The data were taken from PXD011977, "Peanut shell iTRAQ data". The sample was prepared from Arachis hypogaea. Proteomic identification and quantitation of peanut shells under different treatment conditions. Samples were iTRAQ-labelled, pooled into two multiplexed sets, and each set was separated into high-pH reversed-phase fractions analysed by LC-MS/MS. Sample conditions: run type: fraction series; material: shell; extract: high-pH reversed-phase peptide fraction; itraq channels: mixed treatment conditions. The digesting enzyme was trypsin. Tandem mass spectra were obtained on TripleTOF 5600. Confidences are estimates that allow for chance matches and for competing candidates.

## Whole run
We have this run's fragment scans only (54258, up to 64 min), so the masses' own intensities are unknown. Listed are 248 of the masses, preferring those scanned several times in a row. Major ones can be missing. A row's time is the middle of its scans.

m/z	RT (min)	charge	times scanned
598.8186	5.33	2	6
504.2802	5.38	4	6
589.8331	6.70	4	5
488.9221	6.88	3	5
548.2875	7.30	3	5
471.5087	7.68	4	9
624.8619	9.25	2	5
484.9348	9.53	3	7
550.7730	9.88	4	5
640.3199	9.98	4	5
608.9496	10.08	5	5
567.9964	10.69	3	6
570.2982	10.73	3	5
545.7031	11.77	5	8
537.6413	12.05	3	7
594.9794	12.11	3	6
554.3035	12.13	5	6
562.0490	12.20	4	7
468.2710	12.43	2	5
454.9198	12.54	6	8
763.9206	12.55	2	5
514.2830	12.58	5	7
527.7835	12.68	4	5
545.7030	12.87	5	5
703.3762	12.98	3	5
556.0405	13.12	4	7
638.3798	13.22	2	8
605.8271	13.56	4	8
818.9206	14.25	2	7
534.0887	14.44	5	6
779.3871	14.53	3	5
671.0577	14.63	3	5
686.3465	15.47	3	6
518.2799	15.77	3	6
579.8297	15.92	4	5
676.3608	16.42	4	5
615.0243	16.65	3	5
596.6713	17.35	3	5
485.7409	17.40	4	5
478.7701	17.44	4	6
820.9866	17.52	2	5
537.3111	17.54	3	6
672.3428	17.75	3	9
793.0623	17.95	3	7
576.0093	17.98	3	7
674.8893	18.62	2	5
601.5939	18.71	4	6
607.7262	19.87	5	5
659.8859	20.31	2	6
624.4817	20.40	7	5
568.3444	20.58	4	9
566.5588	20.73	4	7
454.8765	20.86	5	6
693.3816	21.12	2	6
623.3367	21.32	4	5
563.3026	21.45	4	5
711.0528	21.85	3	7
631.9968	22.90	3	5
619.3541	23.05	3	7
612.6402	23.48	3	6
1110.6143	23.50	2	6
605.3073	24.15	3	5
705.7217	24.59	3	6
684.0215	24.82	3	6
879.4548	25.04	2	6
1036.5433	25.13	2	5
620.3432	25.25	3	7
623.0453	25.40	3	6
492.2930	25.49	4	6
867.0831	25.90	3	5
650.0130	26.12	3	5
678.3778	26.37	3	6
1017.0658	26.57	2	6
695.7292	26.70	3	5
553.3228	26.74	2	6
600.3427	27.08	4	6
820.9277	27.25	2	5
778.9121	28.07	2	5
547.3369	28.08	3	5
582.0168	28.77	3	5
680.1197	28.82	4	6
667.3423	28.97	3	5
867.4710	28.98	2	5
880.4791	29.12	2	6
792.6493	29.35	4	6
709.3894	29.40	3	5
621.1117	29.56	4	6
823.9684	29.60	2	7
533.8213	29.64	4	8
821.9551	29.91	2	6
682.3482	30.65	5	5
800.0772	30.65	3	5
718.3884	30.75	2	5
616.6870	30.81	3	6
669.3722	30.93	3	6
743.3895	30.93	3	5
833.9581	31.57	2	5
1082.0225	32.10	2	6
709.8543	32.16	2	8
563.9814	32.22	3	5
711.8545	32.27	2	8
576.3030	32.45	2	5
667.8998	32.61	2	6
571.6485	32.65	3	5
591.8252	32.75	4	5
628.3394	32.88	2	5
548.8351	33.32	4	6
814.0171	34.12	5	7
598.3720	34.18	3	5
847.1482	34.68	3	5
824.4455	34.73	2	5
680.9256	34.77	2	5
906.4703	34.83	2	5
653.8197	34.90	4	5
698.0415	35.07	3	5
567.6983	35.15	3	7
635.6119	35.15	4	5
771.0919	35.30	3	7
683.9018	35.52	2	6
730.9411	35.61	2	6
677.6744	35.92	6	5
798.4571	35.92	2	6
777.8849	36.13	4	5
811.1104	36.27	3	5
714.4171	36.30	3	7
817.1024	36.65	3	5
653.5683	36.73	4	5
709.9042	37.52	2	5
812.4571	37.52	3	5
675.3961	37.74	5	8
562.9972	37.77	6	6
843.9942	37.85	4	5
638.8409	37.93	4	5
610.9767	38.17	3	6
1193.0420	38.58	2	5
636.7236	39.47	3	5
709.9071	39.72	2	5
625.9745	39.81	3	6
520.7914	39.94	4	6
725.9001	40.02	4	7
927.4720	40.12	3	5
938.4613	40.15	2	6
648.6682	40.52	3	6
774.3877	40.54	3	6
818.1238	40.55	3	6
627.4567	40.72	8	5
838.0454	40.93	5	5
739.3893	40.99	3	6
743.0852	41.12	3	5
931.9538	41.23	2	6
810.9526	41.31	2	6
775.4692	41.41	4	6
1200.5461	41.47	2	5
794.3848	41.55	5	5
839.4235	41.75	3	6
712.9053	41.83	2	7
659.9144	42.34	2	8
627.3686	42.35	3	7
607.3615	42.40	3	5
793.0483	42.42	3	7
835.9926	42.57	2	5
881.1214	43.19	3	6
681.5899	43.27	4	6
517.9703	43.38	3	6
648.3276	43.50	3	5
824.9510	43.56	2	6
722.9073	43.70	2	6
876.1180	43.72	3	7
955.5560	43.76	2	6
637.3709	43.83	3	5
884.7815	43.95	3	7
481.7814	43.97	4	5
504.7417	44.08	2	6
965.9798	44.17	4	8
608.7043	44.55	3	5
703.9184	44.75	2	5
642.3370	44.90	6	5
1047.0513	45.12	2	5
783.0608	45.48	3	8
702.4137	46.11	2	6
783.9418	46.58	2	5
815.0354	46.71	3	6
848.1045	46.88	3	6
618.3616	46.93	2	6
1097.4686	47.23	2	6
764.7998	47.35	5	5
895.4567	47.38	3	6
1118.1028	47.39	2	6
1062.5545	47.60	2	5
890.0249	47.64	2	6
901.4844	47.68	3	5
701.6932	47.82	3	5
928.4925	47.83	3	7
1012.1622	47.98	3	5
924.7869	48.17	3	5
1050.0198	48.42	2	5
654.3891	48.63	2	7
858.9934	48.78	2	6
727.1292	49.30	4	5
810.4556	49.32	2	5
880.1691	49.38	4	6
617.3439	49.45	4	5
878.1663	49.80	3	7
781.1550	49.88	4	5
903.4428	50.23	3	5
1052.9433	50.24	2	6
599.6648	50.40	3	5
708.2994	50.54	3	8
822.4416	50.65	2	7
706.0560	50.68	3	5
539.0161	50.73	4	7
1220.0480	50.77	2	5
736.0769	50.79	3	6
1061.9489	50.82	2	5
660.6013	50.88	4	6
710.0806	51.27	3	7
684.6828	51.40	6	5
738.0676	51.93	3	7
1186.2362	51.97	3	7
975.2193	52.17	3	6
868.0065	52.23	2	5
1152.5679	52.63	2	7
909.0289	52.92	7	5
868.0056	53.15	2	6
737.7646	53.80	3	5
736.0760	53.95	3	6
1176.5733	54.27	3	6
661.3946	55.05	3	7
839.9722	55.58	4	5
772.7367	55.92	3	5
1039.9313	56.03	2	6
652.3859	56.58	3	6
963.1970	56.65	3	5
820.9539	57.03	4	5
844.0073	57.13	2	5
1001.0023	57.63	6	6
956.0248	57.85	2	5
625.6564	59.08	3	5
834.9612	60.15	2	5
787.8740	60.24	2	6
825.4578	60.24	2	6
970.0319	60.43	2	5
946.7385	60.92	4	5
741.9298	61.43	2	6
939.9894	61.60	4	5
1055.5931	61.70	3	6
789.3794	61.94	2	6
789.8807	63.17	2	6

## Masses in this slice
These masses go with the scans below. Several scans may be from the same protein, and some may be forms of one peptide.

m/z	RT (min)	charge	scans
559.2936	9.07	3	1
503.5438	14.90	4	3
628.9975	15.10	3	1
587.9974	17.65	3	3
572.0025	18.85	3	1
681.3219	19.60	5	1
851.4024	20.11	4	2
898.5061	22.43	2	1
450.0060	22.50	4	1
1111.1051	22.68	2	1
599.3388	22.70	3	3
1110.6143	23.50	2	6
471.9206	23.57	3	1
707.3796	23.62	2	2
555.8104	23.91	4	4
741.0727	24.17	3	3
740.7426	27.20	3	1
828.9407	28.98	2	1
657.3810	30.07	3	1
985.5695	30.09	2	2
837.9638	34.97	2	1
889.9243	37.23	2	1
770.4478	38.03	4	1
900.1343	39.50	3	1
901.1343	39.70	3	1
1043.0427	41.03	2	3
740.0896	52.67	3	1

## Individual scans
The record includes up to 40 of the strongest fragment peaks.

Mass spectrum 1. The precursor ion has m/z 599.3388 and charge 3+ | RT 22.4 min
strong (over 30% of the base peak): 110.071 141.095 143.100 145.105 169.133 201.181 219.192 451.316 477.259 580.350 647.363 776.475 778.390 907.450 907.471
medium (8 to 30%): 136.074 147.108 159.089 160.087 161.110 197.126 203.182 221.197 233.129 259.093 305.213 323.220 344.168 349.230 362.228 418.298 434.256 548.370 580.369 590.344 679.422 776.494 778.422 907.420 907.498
Interpretation: (+304.21)-GDLGMEIPVEK(+304.21)
Probability correct: 0.99
Protein: Pyruvate kinase (Ahy_A05g023588, A0A445D3V5)
Explained peaks: {"451.316": "y1", "580.369": "y2", "679.422": "y3", "776.475": "y4", "362.228": "b1", "477.259": "b2", "590.344": "b3", "647.363": "b4", "778.422": "b5", "907.450": "b6", "305.213": "intact tag"}

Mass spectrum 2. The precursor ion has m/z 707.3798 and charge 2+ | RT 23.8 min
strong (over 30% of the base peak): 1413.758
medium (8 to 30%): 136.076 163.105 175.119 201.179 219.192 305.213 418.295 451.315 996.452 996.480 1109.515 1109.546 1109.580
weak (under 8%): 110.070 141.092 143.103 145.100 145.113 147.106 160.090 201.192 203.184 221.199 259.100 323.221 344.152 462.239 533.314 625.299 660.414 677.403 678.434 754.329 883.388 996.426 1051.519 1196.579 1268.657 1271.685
Interpretation: (+304.21)-ILEEYTGER
Probability correct: 0.99
Protein: 5-oxoprolinase (Ahy_A10g050848, A0A445BAM1)
Explained peaks: {"175.119": "y1", "462.239": "y4", "625.299": "y5", "754.329": "y6", "883.388": "y7", "996.452": "y8", "418.295": "b1", "660.414": "b3", "344.152": "y3-NH3", "1413.758": "p", "136.076": "imm. Y", "305.213": "intact tag"}

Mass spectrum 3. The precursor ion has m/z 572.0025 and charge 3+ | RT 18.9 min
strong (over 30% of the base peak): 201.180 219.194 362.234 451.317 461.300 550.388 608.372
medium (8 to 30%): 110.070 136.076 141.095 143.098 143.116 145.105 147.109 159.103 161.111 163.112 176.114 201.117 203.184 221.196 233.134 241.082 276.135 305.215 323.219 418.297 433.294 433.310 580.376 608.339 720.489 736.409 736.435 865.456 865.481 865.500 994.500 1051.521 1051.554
Interpretation: (+304.21)-GVFQEEGIVK(+304.21)
Probability correct: 0.99
Protein: 5-oxoprolinase (Ahy_A10g050848, A0A445BAM1)
Explained peaks: {"451.317": "y1", "550.388": "y2", "720.489": "y4", "362.234": "b1", "461.300": "b2", "608.372": "b3", "736.435": "b4", "865.481": "b5", "994.500": "b6", "1051.521": "b7", "433.310": "a2", "580.376": "a3", "276.135": "internal-FQ", "305.215": "intact tag"}

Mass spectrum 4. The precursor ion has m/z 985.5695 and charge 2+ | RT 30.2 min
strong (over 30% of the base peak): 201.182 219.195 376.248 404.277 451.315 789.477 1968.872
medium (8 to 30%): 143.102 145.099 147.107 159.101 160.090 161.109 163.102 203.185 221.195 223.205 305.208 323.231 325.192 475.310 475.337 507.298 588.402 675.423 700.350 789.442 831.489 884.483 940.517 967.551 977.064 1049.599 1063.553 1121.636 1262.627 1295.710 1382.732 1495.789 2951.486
Interpretation: (+304.21)-VALSNPYGNWIK(+304.21)
Probability correct: 0.99
Protein: glutamate synthase (ferredoxin) (Ahy_B06g080360, A0A444YHX7)
Explained peaks: {"451.315": "y1", "1295.710": "y8", "1382.732": "y9", "404.277": "b1", "475.310": "b2", "588.402": "b3", "675.423": "b4", "789.477": "b5", "1049.599": "b7", "977.064": "p-NH3++"}

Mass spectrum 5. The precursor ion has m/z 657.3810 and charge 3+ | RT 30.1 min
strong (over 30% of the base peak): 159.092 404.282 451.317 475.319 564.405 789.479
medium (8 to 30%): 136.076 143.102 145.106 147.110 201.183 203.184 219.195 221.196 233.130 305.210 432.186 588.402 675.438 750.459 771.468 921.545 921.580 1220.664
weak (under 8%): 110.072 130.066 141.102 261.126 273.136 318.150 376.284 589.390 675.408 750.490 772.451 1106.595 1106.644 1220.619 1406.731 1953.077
Same neutral mass as scan 4, in a different charge state and at about the same time. The peaks in common include scan 4's b1, b2, b3, b4, b5 and y1.
Interpretation: (+304.21)-VALSNPYGNWIK(+304.21)
Probability correct: 0.99
Protein: glutamate synthase (ferredoxin) (Ahy_B06g080360, A0A444YHX7)
Explained peaks: {"451.317": "y1", "564.405": "y2", "750.490": "y3", "921.545": "y5", "404.282": "b1", "475.319": "b2", "588.402": "b3", "675.438": "b4", "789.479": "b5", "1106.595": "b8", "1220.664": "b9", "1406.731": "b10", "771.468": "b5-H2O", "772.451": "b5-NH3", "376.284": "a1", "233.130": "internal-PY-CO", "261.126": "internal-PY", "432.186": "internal-NPYG", "136.076": "imm. Y", "159.092": "imm. W"}

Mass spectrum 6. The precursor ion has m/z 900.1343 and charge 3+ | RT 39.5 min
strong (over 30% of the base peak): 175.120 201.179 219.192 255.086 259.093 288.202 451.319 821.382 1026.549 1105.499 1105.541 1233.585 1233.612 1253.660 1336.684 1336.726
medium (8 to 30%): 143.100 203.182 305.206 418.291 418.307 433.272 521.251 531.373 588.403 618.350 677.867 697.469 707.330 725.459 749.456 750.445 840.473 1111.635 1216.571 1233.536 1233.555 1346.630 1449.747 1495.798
Interpretation: (+304.21)-LLGH(+15.99)N(-17.03)GEINTIQGNLNWMQSR
Probability correct: 0.30
Competing matches: none of these [0.70]
Protein: glutamate synthase (ferredoxin) (Ahy_B06g080360, A0A444YHX7), if the peptide is right
Explained peaks: {"175.120": "y1", "521.251": "y4", "707.330": "y5", "821.382": "y6", "1105.541": "y9", "1233.585": "y10", "418.291": "b1", "531.373": "b2", "588.403": "b3", "1216.571": "y10-NH3"}

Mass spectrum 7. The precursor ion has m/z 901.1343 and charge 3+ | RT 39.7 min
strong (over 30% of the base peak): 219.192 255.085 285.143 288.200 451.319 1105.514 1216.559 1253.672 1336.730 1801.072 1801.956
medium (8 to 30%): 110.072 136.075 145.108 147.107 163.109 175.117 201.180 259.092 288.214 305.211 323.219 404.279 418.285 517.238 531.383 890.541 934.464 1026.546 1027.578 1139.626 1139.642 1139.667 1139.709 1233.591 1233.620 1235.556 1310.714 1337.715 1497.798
Interpretation: (+304.21)-LLGHN(+0.98)GEINTIQGNLNWMQSR via the M+1 peak
Probability correct: 0.65
Competing matches: none of these [0.35]
Protein: glutamate synthase (ferredoxin) (Ahy_B06g080360, A0A444YHX7), if the peptide is right
Explained peaks: {"175.117": "y1", "934.464": "y7", "1105.514": "y9", "1233.591": "y10", "531.383": "b2", "1026.546": "b7", "1139.642": "b8", "1253.672": "b9", "1216.559": "y10-NH3", "1336.730": "b10-H2O", "1337.715": "b10-NH3", "110.072": "imm. H", "305.211": "intact tag"}

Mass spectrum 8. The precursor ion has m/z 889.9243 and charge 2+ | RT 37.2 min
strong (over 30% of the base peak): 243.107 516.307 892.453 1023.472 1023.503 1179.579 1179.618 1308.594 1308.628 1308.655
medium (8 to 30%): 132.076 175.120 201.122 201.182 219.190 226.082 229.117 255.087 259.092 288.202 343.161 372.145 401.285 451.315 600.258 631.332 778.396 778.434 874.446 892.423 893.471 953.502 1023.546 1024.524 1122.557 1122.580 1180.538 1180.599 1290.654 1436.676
Interpretation: VENQEGVMNFDDILR
Probability correct: 0.99
Protein: Pyruvate kinase (Ahy_A05g023588, A0A445D3V5)
Explained peaks: {"175.120": "y1", "288.202": "y2", "401.285": "y3", "516.307": "y4", "631.332": "y5", "778.396": "y6", "892.453": "y7", "1023.503": "y8", "1122.557": "y9", "1179.579": "y10", "1308.628": "y11", "1436.676": "y12", "229.117": "b2", "343.161": "b3", "600.258": "b5", "874.446": "y7-H2O", "201.122": "a2", "243.107": "internal-NQ"}

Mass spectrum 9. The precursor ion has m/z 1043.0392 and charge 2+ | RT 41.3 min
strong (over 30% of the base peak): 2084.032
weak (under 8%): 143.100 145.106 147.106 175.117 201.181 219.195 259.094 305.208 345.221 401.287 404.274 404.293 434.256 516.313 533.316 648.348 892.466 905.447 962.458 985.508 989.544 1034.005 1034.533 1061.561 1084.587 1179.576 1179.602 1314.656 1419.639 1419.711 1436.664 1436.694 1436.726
Interpretation: (+304.21)-VEN(+0.98)QEGVMNFDDILR via the M+1 peak
Probability correct: 0.90
Protein: Pyruvate kinase (Ahy_A05g023588, A0A445D3V5)
Explained peaks: {"175.117": "y1", "401.287": "y3", "516.313": "y4", "892.466": "y7", "1179.576": "y10", "1436.694": "y12", "404.274": "b1", "533.316": "b2", "648.348": "b3", "905.447": "b5", "962.458": "b6", "1061.561": "b7", "1419.639": "y12-NH3", "1436.664": "b10-NH3", "1034.005": "p-NH3++", "305.208": "intact tag"}

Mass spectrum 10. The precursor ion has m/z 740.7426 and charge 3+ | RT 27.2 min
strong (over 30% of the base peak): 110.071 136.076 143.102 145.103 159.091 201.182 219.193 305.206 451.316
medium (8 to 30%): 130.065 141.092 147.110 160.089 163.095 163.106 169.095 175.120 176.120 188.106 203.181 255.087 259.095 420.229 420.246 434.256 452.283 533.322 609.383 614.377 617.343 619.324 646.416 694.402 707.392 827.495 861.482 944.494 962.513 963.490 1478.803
Interpretation: (+304.21)-EGQEITITTDYTIK(+304.21)
Probability correct: 0.90
Protein: Pyruvate kinase (Ahy_A05g023588, A0A445D3V5)
Explained peaks: {"451.316": "y1", "434.256": "b1", "619.324": "b3", "962.513": "b6", "944.494": "b6-H2O", "136.076": "imm. Y"}

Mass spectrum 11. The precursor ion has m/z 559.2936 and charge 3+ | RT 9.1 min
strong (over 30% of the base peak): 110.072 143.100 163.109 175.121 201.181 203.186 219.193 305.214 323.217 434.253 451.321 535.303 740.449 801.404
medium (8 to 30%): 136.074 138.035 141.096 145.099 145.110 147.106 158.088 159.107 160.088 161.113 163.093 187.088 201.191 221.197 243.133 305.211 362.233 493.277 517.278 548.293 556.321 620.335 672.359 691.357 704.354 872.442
Interpretation: (+304.21)-ETHEAIAIAM(+15.99)NR
Probability correct: 0.99
Protein: glutamate synthase (ferredoxin) (Ahy_B06g080360, A0A444YHX7)
Explained peaks: {"175.121": "y1", "691.357": "y6", "434.253": "b1", "535.303": "b2", "672.359": "b3", "801.404": "b4", "872.442": "b5", "556.321": "y5-CH4SO", "110.072": "imm. H", "305.214": "intact tag"}

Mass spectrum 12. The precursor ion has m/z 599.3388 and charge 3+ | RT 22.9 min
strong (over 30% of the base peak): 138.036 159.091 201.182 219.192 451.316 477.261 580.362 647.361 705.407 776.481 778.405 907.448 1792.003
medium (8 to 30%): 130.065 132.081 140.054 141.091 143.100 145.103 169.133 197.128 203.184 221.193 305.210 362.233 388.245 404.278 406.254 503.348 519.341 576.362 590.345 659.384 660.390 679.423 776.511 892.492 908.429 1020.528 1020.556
The same precursor as scan 1 and at about the same time. The peaks in common include scan 1's b3, b4, b5, b6, y1, y2, y3 and y4.
Interpretation: (+304.21)-GDLGMEIPVEK(+304.21)
Probability correct: 0.99
Protein: Pyruvate kinase (Ahy_A05g023588, A0A445D3V5)
Explained peaks: {"451.316": "y1", "580.362": "y2", "679.423": "y3", "776.481": "y4", "660.390": "y9++", "362.233": "b1", "477.261": "b2", "590.345": "b3", "647.361": "b4", "778.405": "b5", "907.448": "b6", "1020.528": "b7", "169.133": "internal-PV-CO", "197.128": "internal-PV", "305.210": "intact tag"}

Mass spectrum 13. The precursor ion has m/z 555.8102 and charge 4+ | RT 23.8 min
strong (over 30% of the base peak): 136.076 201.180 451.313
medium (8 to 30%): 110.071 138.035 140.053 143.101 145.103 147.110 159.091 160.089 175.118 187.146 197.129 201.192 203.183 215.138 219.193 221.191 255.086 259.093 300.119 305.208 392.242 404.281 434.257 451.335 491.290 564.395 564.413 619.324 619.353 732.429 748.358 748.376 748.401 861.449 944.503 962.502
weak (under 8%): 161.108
The same neutral mass as scan 10, at another charge, but 3 min earlier. Recurring here: scan 10's b1, b3, b6 and y1.
Interpretation: (+304.21)-EGQEITITTDYTIK(+304.21)
Probability correct: 0.99
Protein: Pyruvate kinase (Ahy_A05g023588, A0A445D3V5)
Explained peaks: {"451.313": "y1", "564.395": "y2", "434.257": "b1", "619.324": "b3", "748.376": "b4", "861.449": "b5", "962.502": "b6", "944.503": "b6-H2O", "136.076": "imm. Y", "305.208": "intact tag"}

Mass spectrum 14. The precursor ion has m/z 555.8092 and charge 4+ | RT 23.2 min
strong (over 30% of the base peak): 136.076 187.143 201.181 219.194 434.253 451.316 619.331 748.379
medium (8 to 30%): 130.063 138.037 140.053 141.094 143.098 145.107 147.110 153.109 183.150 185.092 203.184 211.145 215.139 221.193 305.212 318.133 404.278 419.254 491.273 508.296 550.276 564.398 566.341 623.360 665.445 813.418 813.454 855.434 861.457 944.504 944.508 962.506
The same neutral mass as scan 10, in a different charge state, but 4 min earlier. Shared peaks include scan 10's b1, b3, b6 and y1.
Interpretation: (+304.21)-EGQEITITTDYTIK(+304.21)
Probability correct: 0.99
Protein: Pyruvate kinase (Ahy_A05g023588, A0A445D3V5)
Explained peaks: {"451.316": "y1", "564.398": "y2", "665.445": "y3", "434.253": "b1", "491.273": "b2", "619.331": "b3", "748.379": "b4", "861.457": "b5", "962.506": "b6", "187.143": "internal-IT-CO", "215.139": "internal-IT", "136.076": "imm. Y", "305.212": "intact tag"}

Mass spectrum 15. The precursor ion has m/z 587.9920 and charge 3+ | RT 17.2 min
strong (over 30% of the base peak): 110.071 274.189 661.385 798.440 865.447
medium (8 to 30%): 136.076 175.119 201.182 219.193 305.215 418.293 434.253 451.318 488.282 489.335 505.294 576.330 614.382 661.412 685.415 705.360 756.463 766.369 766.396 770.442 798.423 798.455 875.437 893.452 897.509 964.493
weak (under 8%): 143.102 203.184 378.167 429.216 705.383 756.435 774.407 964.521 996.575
Interpretation: (+304.21)-LAGDHVVYDVDVR
Probability correct: 0.90
Protein: Enhancer of mRNA-decapping protein 4 WD40 repeat region domain-containing protein (Ahy_B01g051986, A0A445ANH3)
Explained peaks: {"175.119": "y1", "274.189": "y2", "488.282": "y4", "766.369": "y6", "865.447": "y7", "964.521": "y8", "418.293": "b1", "489.335": "b2", "661.385": "b4", "798.440": "b5", "897.509": "b6", "996.575": "b7", "770.442": "a5", "378.167": "internal-VYD", "110.071": "imm. H", "136.076": "imm. Y", "305.215": "intact tag"}

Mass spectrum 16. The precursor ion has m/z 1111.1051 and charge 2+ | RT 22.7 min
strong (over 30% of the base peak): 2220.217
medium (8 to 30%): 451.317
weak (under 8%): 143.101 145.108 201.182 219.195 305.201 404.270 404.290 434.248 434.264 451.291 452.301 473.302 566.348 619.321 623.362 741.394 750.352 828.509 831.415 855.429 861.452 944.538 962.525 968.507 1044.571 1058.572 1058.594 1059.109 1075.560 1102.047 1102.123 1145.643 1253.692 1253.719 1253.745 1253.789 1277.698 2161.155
Interpretation: (+304.21)-EGQEITITTDYTIK(+304.21) via the M+1 peak
Probability correct: 0.70
Competing matches: none of these [0.30]
Protein: Pyruvate kinase (Ahy_A05g023588, A0A445D3V5), if the peptide is right
Explained peaks: {"451.317": "y1", "828.509": "y4", "1044.571": "y6", "1145.643": "y7", "434.248": "b1", "861.452": "b5", "962.525": "b6", "1277.698": "b9", "1058.572": "b7-NH3", "1102.123": "p-NH3++", "2220.217": "p"}

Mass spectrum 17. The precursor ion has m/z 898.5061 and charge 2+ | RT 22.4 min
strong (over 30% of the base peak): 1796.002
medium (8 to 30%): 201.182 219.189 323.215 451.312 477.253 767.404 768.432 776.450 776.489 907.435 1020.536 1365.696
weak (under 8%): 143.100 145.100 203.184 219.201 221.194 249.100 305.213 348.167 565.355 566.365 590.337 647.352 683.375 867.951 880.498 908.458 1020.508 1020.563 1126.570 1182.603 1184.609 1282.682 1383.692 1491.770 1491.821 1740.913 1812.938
The same neutral mass as scan 1, at another charge and at about the same time. Recurring here: scan 1's b2, b3, b4, b6 and y1.
Interpretation: (+304.21)-GDLGMEIPVEK(+304.21)
Probability correct: 0.99
Protein: Pyruvate kinase (Ahy_A05g023588, A0A445D3V5)
Explained peaks: {"451.312": "y1", "477.253": "b2", "590.337": "b3", "647.352": "b4", "907.435": "b6", "1020.536": "b7"}

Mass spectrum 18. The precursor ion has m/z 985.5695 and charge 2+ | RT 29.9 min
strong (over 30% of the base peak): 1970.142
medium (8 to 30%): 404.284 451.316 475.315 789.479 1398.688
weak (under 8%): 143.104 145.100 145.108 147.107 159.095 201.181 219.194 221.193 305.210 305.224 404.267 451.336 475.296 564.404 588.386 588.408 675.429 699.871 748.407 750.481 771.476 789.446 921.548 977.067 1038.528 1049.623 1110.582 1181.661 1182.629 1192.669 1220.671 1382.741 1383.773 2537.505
Same precursor as scan 4 and at about the same time. The peaks in common include that scan's b1, b2, b3, b4, b5, y1 and y9.
Interpretation: (+304.21)-VALSNPYGNWIK(+304.21)
Probability correct: 0.99
Protein: glutamate synthase (ferredoxin) (Ahy_B06g080360, A0A444YHX7)
Explained peaks: {"451.316": "y1", "564.404": "y2", "750.481": "y3", "921.548": "y5", "1181.661": "y7", "1382.741": "y9", "748.407": "y10++", "404.284": "b1", "475.315": "b2", "588.408": "b3", "675.429": "b4", "789.479": "b5", "1220.671": "b9", "771.476": "b5-H2O", "1192.669": "a9", "977.067": "p-NH3++", "1970.142": "p", "159.095": "imm. W"}

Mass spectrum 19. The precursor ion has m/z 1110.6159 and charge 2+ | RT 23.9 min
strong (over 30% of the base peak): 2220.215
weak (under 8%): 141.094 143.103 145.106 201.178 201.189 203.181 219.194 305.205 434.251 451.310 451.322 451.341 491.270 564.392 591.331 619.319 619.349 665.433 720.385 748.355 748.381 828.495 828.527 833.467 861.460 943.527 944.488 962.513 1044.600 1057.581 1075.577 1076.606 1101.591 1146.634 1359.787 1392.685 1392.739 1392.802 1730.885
Same neutral mass as scan 13, at another charge and at about the same time. Shared peaks include scan 13's b1, b4, b5, b6, y1 and y2.
Interpretation: (+304.21)-EGQEITITTDYTIK(+304.21)
Probability correct: 0.99
Protein: Pyruvate kinase (Ahy_A05g023588, A0A445D3V5)
Explained peaks: {"451.322": "y1", "564.392": "y2", "828.527": "y4", "943.527": "y5", "1044.600": "y6", "1359.787": "y9", "434.251": "b1", "491.270": "b2", "748.381": "b4", "861.460": "b5", "962.513": "b6", "1075.577": "b7", "1392.739": "b10", "944.488": "b6-H2O", "1057.581": "b7-H2O", "591.331": "a3", "720.385": "a4", "833.467": "a5", "1101.591": "p-H2O++"}

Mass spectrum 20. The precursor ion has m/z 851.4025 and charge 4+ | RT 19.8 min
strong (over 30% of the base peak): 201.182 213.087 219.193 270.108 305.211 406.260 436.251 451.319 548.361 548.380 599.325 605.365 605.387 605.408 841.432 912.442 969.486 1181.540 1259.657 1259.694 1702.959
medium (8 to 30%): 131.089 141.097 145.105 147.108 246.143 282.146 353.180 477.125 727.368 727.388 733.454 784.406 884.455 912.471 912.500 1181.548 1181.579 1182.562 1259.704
Interpretation: (+304.21)-MYQGGAGPDMGAGAMDDDVPPSASSGAGPK(+304.21)
Probability correct: 0.90
Protein: Heat shock cognate 70 kDa protein (Ahy_A04g017192, A0A445DA84)
Explained peaks: {"451.319": "y1", "548.380": "y2", "605.387": "y3", "733.454": "y5", "1259.694": "y11", "436.251": "b1", "599.325": "b2", "727.368": "b3", "784.406": "b4", "841.432": "b5", "912.442": "b6", "969.486": "b7", "1181.548": "b9", "270.108": "internal-GPD", "282.146": "internal-PPS", "305.211": "intact tag"}

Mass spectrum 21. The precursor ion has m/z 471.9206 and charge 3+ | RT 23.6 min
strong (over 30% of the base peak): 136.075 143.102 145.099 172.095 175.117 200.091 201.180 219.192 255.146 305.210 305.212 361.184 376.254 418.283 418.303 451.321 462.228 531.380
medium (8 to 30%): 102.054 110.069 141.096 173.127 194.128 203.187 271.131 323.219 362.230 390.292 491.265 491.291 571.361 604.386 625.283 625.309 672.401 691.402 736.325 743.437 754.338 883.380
Same neutral mass as scan 2, at another charge and at about the same time. Shared peaks include scan 2's b1, y1, y4, y6 and y7.
Interpretation: (+304.21)-ILEEYTGER
Probability correct: 0.99
Protein: 5-oxoprolinase (Ahy_A10g050848, A0A445BAM1)
Explained peaks: {"175.117": "y1", "361.184": "y3", "462.228": "y4", "625.283": "y5", "754.338": "y6", "883.380": "y7", "418.303": "b1", "531.380": "b2", "736.325": "y6-H2O", "102.054": "imm. E", "136.075": "imm. Y", "305.212": "intact tag"}

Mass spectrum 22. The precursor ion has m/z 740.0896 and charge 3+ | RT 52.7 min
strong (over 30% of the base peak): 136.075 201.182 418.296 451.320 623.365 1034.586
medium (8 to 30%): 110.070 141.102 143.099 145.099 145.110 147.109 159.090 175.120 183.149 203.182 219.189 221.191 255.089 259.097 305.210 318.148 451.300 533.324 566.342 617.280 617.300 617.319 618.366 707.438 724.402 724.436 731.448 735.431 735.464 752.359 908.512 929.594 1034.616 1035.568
Interpretation: (+304.21)-LPGYLGEYLALTGDK(+304.21)
Probability correct: 0.99
Protein: 3-hydroxyisobutyryl-CoA hydrolase (Ahy_A06g030564, A0A445CWR9)
Explained peaks: {"451.320": "y1", "566.342": "y2", "623.365": "y3", "418.296": "b1", "735.431": "b4", "1034.586": "b7", "707.438": "a4", "136.075": "imm. Y", "305.210": "intact tag"}

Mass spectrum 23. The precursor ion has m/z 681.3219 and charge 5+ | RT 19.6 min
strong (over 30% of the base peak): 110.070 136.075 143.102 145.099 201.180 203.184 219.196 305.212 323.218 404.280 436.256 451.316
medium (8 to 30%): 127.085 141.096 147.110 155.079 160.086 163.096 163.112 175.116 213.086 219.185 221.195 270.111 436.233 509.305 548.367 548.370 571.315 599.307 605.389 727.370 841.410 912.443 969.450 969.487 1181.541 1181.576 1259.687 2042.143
Same neutral mass as scan 20, at another charge and at about the same time. Shared peaks include scan 20's b3, b6, b7, b9, y1, y2, y3 and y11.
Interpretation: (+304.21)-MYQGGAGPDMGAGAMDDDVPPSASSGAGPK(+304.21)
Probability correct: 0.90
Protein: Heat shock cognate 70 kDa protein (Ahy_A04g017192, A0A445DA84)
Explained peaks: {"451.316": "y1", "548.370": "y2", "605.389": "y3", "1259.687": "y11", "436.256": "b1", "599.307": "b2", "727.370": "b3", "841.410": "b5", "912.443": "b6", "969.487": "b7", "1181.541": "b9", "571.315": "a2", "136.075": "imm. Y", "305.212": "intact tag"}

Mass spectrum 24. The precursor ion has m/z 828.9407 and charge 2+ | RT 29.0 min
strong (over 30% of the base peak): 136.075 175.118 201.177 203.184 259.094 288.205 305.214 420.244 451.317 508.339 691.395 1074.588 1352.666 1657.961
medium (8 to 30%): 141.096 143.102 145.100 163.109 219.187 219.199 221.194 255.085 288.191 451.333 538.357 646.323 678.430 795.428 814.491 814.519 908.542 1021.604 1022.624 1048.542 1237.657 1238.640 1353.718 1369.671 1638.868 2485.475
Interpretation: (+304.21)-DYLQSELTDLR
Probability correct: 0.90
Protein: Uncharacterized protein (Ahy_B10g101720, A0A444X073)
Explained peaks: {"175.118": "y1", "288.205": "y2", "1074.588": "y9", "1237.657": "y10", "420.244": "b1", "1369.671": "b9", "1352.666": "b9-NH3", "136.075": "imm. Y", "305.214": "intact tag"}

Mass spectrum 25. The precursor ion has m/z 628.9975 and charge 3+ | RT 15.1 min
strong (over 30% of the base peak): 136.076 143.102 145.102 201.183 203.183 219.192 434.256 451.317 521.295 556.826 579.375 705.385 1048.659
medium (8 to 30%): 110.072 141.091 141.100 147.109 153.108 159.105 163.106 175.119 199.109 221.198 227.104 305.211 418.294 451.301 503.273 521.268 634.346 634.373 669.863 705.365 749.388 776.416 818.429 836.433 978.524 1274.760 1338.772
Interpretation: (+304.21)-ESIN(+0.98)SASSVTQTLSR
Probability correct: 0.99
Protein: Enhancer of mRNA-decapping protein 4 WD40 repeat region domain-containing protein (Ahy_B01g051986, A0A445ANH3)
Explained peaks: {"175.119": "y1", "705.385": "y6", "978.524": "y9", "434.256": "b1", "634.373": "b3", "836.433": "b5", "503.273": "b2-H2O", "818.429": "b5-H2O", "305.211": "intact tag"}

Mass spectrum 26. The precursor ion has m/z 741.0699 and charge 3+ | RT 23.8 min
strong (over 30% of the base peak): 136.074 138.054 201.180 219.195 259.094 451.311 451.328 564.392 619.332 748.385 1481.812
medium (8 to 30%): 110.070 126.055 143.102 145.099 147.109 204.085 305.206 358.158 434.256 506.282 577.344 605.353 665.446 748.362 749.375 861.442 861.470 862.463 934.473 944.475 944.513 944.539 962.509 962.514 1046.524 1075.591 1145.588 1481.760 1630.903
Interpretation: (+304.21)-EGQEITITTDYTIK(+304.21) via the M+1 peak
Probability correct: 0.35
Competing matches: none of these [0.65]
Protein: Pyruvate kinase (Ahy_A05g023588, A0A445D3V5), if the peptide is right
Explained peaks: {"451.311": "y1", "564.392": "y2", "665.446": "y3", "434.256": "b1", "619.332": "b3", "748.385": "b4", "861.470": "b5", "962.509": "b6", "1075.591": "b7", "944.513": "b6-H2O", "136.074": "imm. Y"}

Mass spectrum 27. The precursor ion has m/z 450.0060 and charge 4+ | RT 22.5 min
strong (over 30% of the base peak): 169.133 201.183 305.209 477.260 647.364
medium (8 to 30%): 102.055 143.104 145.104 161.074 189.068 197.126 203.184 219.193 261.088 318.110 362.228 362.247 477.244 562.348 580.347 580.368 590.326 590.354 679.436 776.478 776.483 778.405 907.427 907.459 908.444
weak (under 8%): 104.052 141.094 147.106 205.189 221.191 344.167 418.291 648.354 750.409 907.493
Interpretation: (+304.21)-GDLGMEIPVEK(+304.21) via the M+1 peak
Probability correct: 0.99
Protein: Pyruvate kinase (Ahy_A05g023588, A0A445D3V5)
Explained peaks: {"580.368": "y2", "679.436": "y3", "776.483": "y4", "362.228": "b1", "477.260": "b2", "590.354": "b3", "647.364": "b4", "778.405": "b5", "907.459": "b6", "562.348": "a3", "750.409": "a5", "161.074": "internal-GM-CO", "189.068": "internal-GM", "261.088": "internal-ME", "318.110": "internal-GME", "102.055": "imm. E", "104.052": "imm. M"}

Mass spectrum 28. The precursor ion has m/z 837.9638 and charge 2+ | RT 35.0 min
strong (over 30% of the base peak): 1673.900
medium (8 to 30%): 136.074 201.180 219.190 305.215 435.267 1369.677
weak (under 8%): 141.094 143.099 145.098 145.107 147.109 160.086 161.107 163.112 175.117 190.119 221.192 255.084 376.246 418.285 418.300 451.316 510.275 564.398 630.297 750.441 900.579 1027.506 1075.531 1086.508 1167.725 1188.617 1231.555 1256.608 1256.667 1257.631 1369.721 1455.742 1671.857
Interpretation: (+304.21)-LGLGGTSYADFIR via the M+1 peak
Probability correct: 0.80
Competing matches: none of these [0.20]
Protein: Uncharacterized protein (Ahy_A03g015895, A0A445E1S0), if the peptide is right
Explained peaks: {"175.117": "y1", "435.267": "y3", "1086.508": "y10", "1256.608": "y12", "418.285": "b1", "1673.900": "p", "136.074": "imm. Y"}

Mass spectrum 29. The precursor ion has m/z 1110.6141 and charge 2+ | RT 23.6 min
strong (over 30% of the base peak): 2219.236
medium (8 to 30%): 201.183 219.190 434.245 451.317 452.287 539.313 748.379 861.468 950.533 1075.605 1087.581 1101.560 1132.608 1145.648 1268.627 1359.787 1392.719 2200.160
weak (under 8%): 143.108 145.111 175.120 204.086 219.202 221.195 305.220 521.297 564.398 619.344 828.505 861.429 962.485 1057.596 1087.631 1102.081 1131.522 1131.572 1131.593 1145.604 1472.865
Same neutral mass as scan 13, in a different charge state and at about the same time. Recurring here: that scan's b4, b5, y1 and y2.
Interpretation: (+304.21)-EGQEITITTDYTIK(+304.21)
Probability correct: 0.99
Protein: Pyruvate kinase (Ahy_A05g023588, A0A445D3V5)
Explained peaks: {"451.317": "y1", "564.398": "y2", "828.505": "y4", "1145.648": "y7", "1359.787": "y9", "1472.865": "y10", "619.344": "b3", "748.379": "b4", "861.468": "b5", "1075.605": "b7", "1392.719": "b10", "1057.596": "b7-H2O", "1102.081": "p-NH3++"}

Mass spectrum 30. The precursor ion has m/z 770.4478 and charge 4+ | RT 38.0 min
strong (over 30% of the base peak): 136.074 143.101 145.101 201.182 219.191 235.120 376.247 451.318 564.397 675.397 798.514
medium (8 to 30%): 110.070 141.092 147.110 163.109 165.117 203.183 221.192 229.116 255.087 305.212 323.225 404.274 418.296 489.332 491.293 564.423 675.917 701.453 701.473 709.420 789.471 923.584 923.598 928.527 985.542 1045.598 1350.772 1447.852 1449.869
Interpretation: (+304.21)-WK(+304.21)PLTDVVDGYSPTLPHLK(+304.21)
Probability correct: 0.90
Protein: glutamate synthase (ferredoxin) (Ahy_B06g080360, A0A444YHX7)
Explained peaks: {"451.318": "y1", "564.397": "y2", "701.453": "y3", "798.514": "y4", "491.293": "b1", "923.598": "b2", "675.397": "b6++", "985.542": "b12++", "110.070": "imm. H", "136.074": "imm. Y", "305.212": "intact tag"}

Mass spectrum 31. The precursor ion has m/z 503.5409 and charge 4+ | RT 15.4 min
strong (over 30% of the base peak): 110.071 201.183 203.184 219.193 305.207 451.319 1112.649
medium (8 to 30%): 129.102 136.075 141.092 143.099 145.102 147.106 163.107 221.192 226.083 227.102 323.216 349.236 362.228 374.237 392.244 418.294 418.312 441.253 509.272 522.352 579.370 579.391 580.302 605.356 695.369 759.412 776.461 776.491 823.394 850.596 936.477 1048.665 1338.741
Interpretation: (+304.21)-GM(+15.99)AGGELVVTPVEK(+304.21)
Probability correct: 0.99
Protein: glutamate synthase (ferredoxin) (Ahy_B06g080360, A0A444YHX7)
Explained peaks: {"451.319": "y1", "776.491": "y4", "362.228": "b1", "509.272": "b2", "580.302": "b3", "823.394": "b6", "936.477": "b7"}

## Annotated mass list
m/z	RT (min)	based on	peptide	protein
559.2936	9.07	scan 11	(+304.21)-ETHEAIAIAM(+15.99)NR	glutamate synthase (ferredoxin) (A0A444YHX7)
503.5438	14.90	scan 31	(+304.21)-GM(+15.99)AGGELVVTPVEK(+304.21)	glutamate synthase (ferredoxin) (A0A444YHX7)
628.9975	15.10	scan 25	(+304.21)-ESIN(+0.98)SASSVTQTLSR	Enhancer of mRNA-decapping protein 4 WD40 repeat region domain-containing protein (A0A445ANH3)
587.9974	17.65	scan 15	(+304.21)-LAGDHVVYDVDVR	Enhancer of mRNA-decapping protein 4 WD40 repeat region domain-containing protein (A0A445ANH3)
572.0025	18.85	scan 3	(+304.21)-GVFQEEGIVK(+304.21)	5-oxoprolinase (A0A445BAM1)
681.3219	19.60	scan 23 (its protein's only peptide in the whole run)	(+304.21)-MYQGGAGPDMGAGAMDDDVPPSASSGAGPK(+304.21)	Heat shock cognate 70 kDa protein (A0A445DA84) (rests on one peptide)
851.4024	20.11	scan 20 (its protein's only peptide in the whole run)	(+304.21)-MYQGGAGPDMGAGAMDDDVPPSASSGAGPK(+304.21)	Heat shock cognate 70 kDa protein (A0A445DA84) (rests on one peptide)
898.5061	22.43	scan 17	(+304.21)-GDLGMEIPVEK(+304.21)	Pyruvate kinase (A0A445D3V5)
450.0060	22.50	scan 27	(+304.21)-GDLGMEIPVEK(+304.21) via the M+1 peak	Pyruvate kinase (A0A445D3V5)
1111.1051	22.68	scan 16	(+304.21)-EGQEITITTDYTIK(+304.21) via the M+1 peak (uncertain)	Pyruvate kinase (A0A445D3V5), if the peptide is right
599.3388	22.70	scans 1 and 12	(+304.21)-GDLGMEIPVEK(+304.21)	Pyruvate kinase (A0A445D3V5)
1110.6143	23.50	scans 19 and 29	(+304.21)-EGQEITITTDYTIK(+304.21)	Pyruvate kinase (A0A445D3V5)
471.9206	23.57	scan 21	(+304.21)-ILEEYTGER	5-oxoprolinase (A0A445BAM1)
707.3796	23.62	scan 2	(+304.21)-ILEEYTGER	5-oxoprolinase (A0A445BAM1)
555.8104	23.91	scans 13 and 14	(+304.21)-EGQEITITTDYTIK(+304.21)	Pyruvate kinase (A0A445D3V5)
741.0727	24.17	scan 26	(+304.21)-EGQEITITTDYTIK(+304.21) via the M+1 peak (only a guess)	Pyruvate kinase (A0A445D3V5), if the peptide is right
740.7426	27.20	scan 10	(+304.21)-EGQEITITTDYTIK(+304.21)	Pyruvate kinase (A0A445D3V5)
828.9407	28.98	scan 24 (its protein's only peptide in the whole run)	(+304.21)-DYLQSELTDLR	Uncharacterized protein (A0A444X073) (rests on one peptide)
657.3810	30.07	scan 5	(+304.21)-VALSNPYGNWIK(+304.21)	glutamate synthase (ferredoxin) (A0A444YHX7)
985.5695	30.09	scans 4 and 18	(+304.21)-VALSNPYGNWIK(+304.21)	glutamate synthase (ferredoxin) (A0A444YHX7)
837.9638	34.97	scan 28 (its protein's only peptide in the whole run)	(+304.21)-LGLGGTSYADFIR via the M+1 peak (uncertain)	Uncharacterized protein (A0A445E1S0), if the peptide is right (rests on one peptide)
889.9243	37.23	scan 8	VENQEGVMNFDDILR	Pyruvate kinase (A0A445D3V5)
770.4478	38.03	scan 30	(+304.21)-WK(+304.21)PLTDVVDGYSPTLPHLK(+304.21)	glutamate synthase (ferredoxin) (A0A444YHX7)
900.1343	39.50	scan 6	(+304.21)-LLGH(+15.99)N(-17.03)GEINTIQGNLNWMQSR (only a guess)	glutamate synthase (ferredoxin) (A0A444YHX7), if the peptide is right
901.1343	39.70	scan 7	(+304.21)-LLGHN(+0.98)GEINTIQGNLNWMQSR via the M+1 peak (uncertain)	glutamate synthase (ferredoxin) (A0A444YHX7), if the peptide is right
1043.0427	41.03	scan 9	(+304.21)-VEN(+0.98)QEGVMNFDDILR via the M+1 peak	Pyruvate kinase (A0A445D3V5)
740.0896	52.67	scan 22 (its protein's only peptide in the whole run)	(+304.21)-LPGYLGEYLALTGDK(+304.21)	3-hydroxyisobutyryl-CoA hydrolase (A0A445CWR9) (rests on one peptide)

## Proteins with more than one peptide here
- Scans 1, 8, 9, 10, 12, 13, 14, 17, 19, 27 and 29: 3 peptides of Pyruvate kinase (Ahy_A05g023588, A0A445D3V5). These scans cover residues 105-118, 241-255 and 265-275 of its 510 residues. Scans 16 and 26 may belong here too.
- Scans 2, 3 and 21: 2 peptides of 5-oxoprolinase (Ahy_A10g050848, A0A445BAM1). These scans cover residues 56-64 and 893-902 of its 1271 residues.
- Scans 4, 5, 11, 18, 30 and 31: 4 peptides of glutamate synthase (ferredoxin) (Ahy_B06g080360, A0A444YHX7). These scans cover residues 522-533, 1021-1032, 1049-1067 and 1473-1486 of its 1661 residues. Scans 6 and 7 may belong here too.
- Scans 15 and 25: 2 peptides of Enhancer of mRNA-decapping protein 4 WD40 repeat region domain-containing protein (Ahy_B01g051986, A0A445ANH3). These scans cover residues 186-198 and 1179-1193 of its 2560 residues.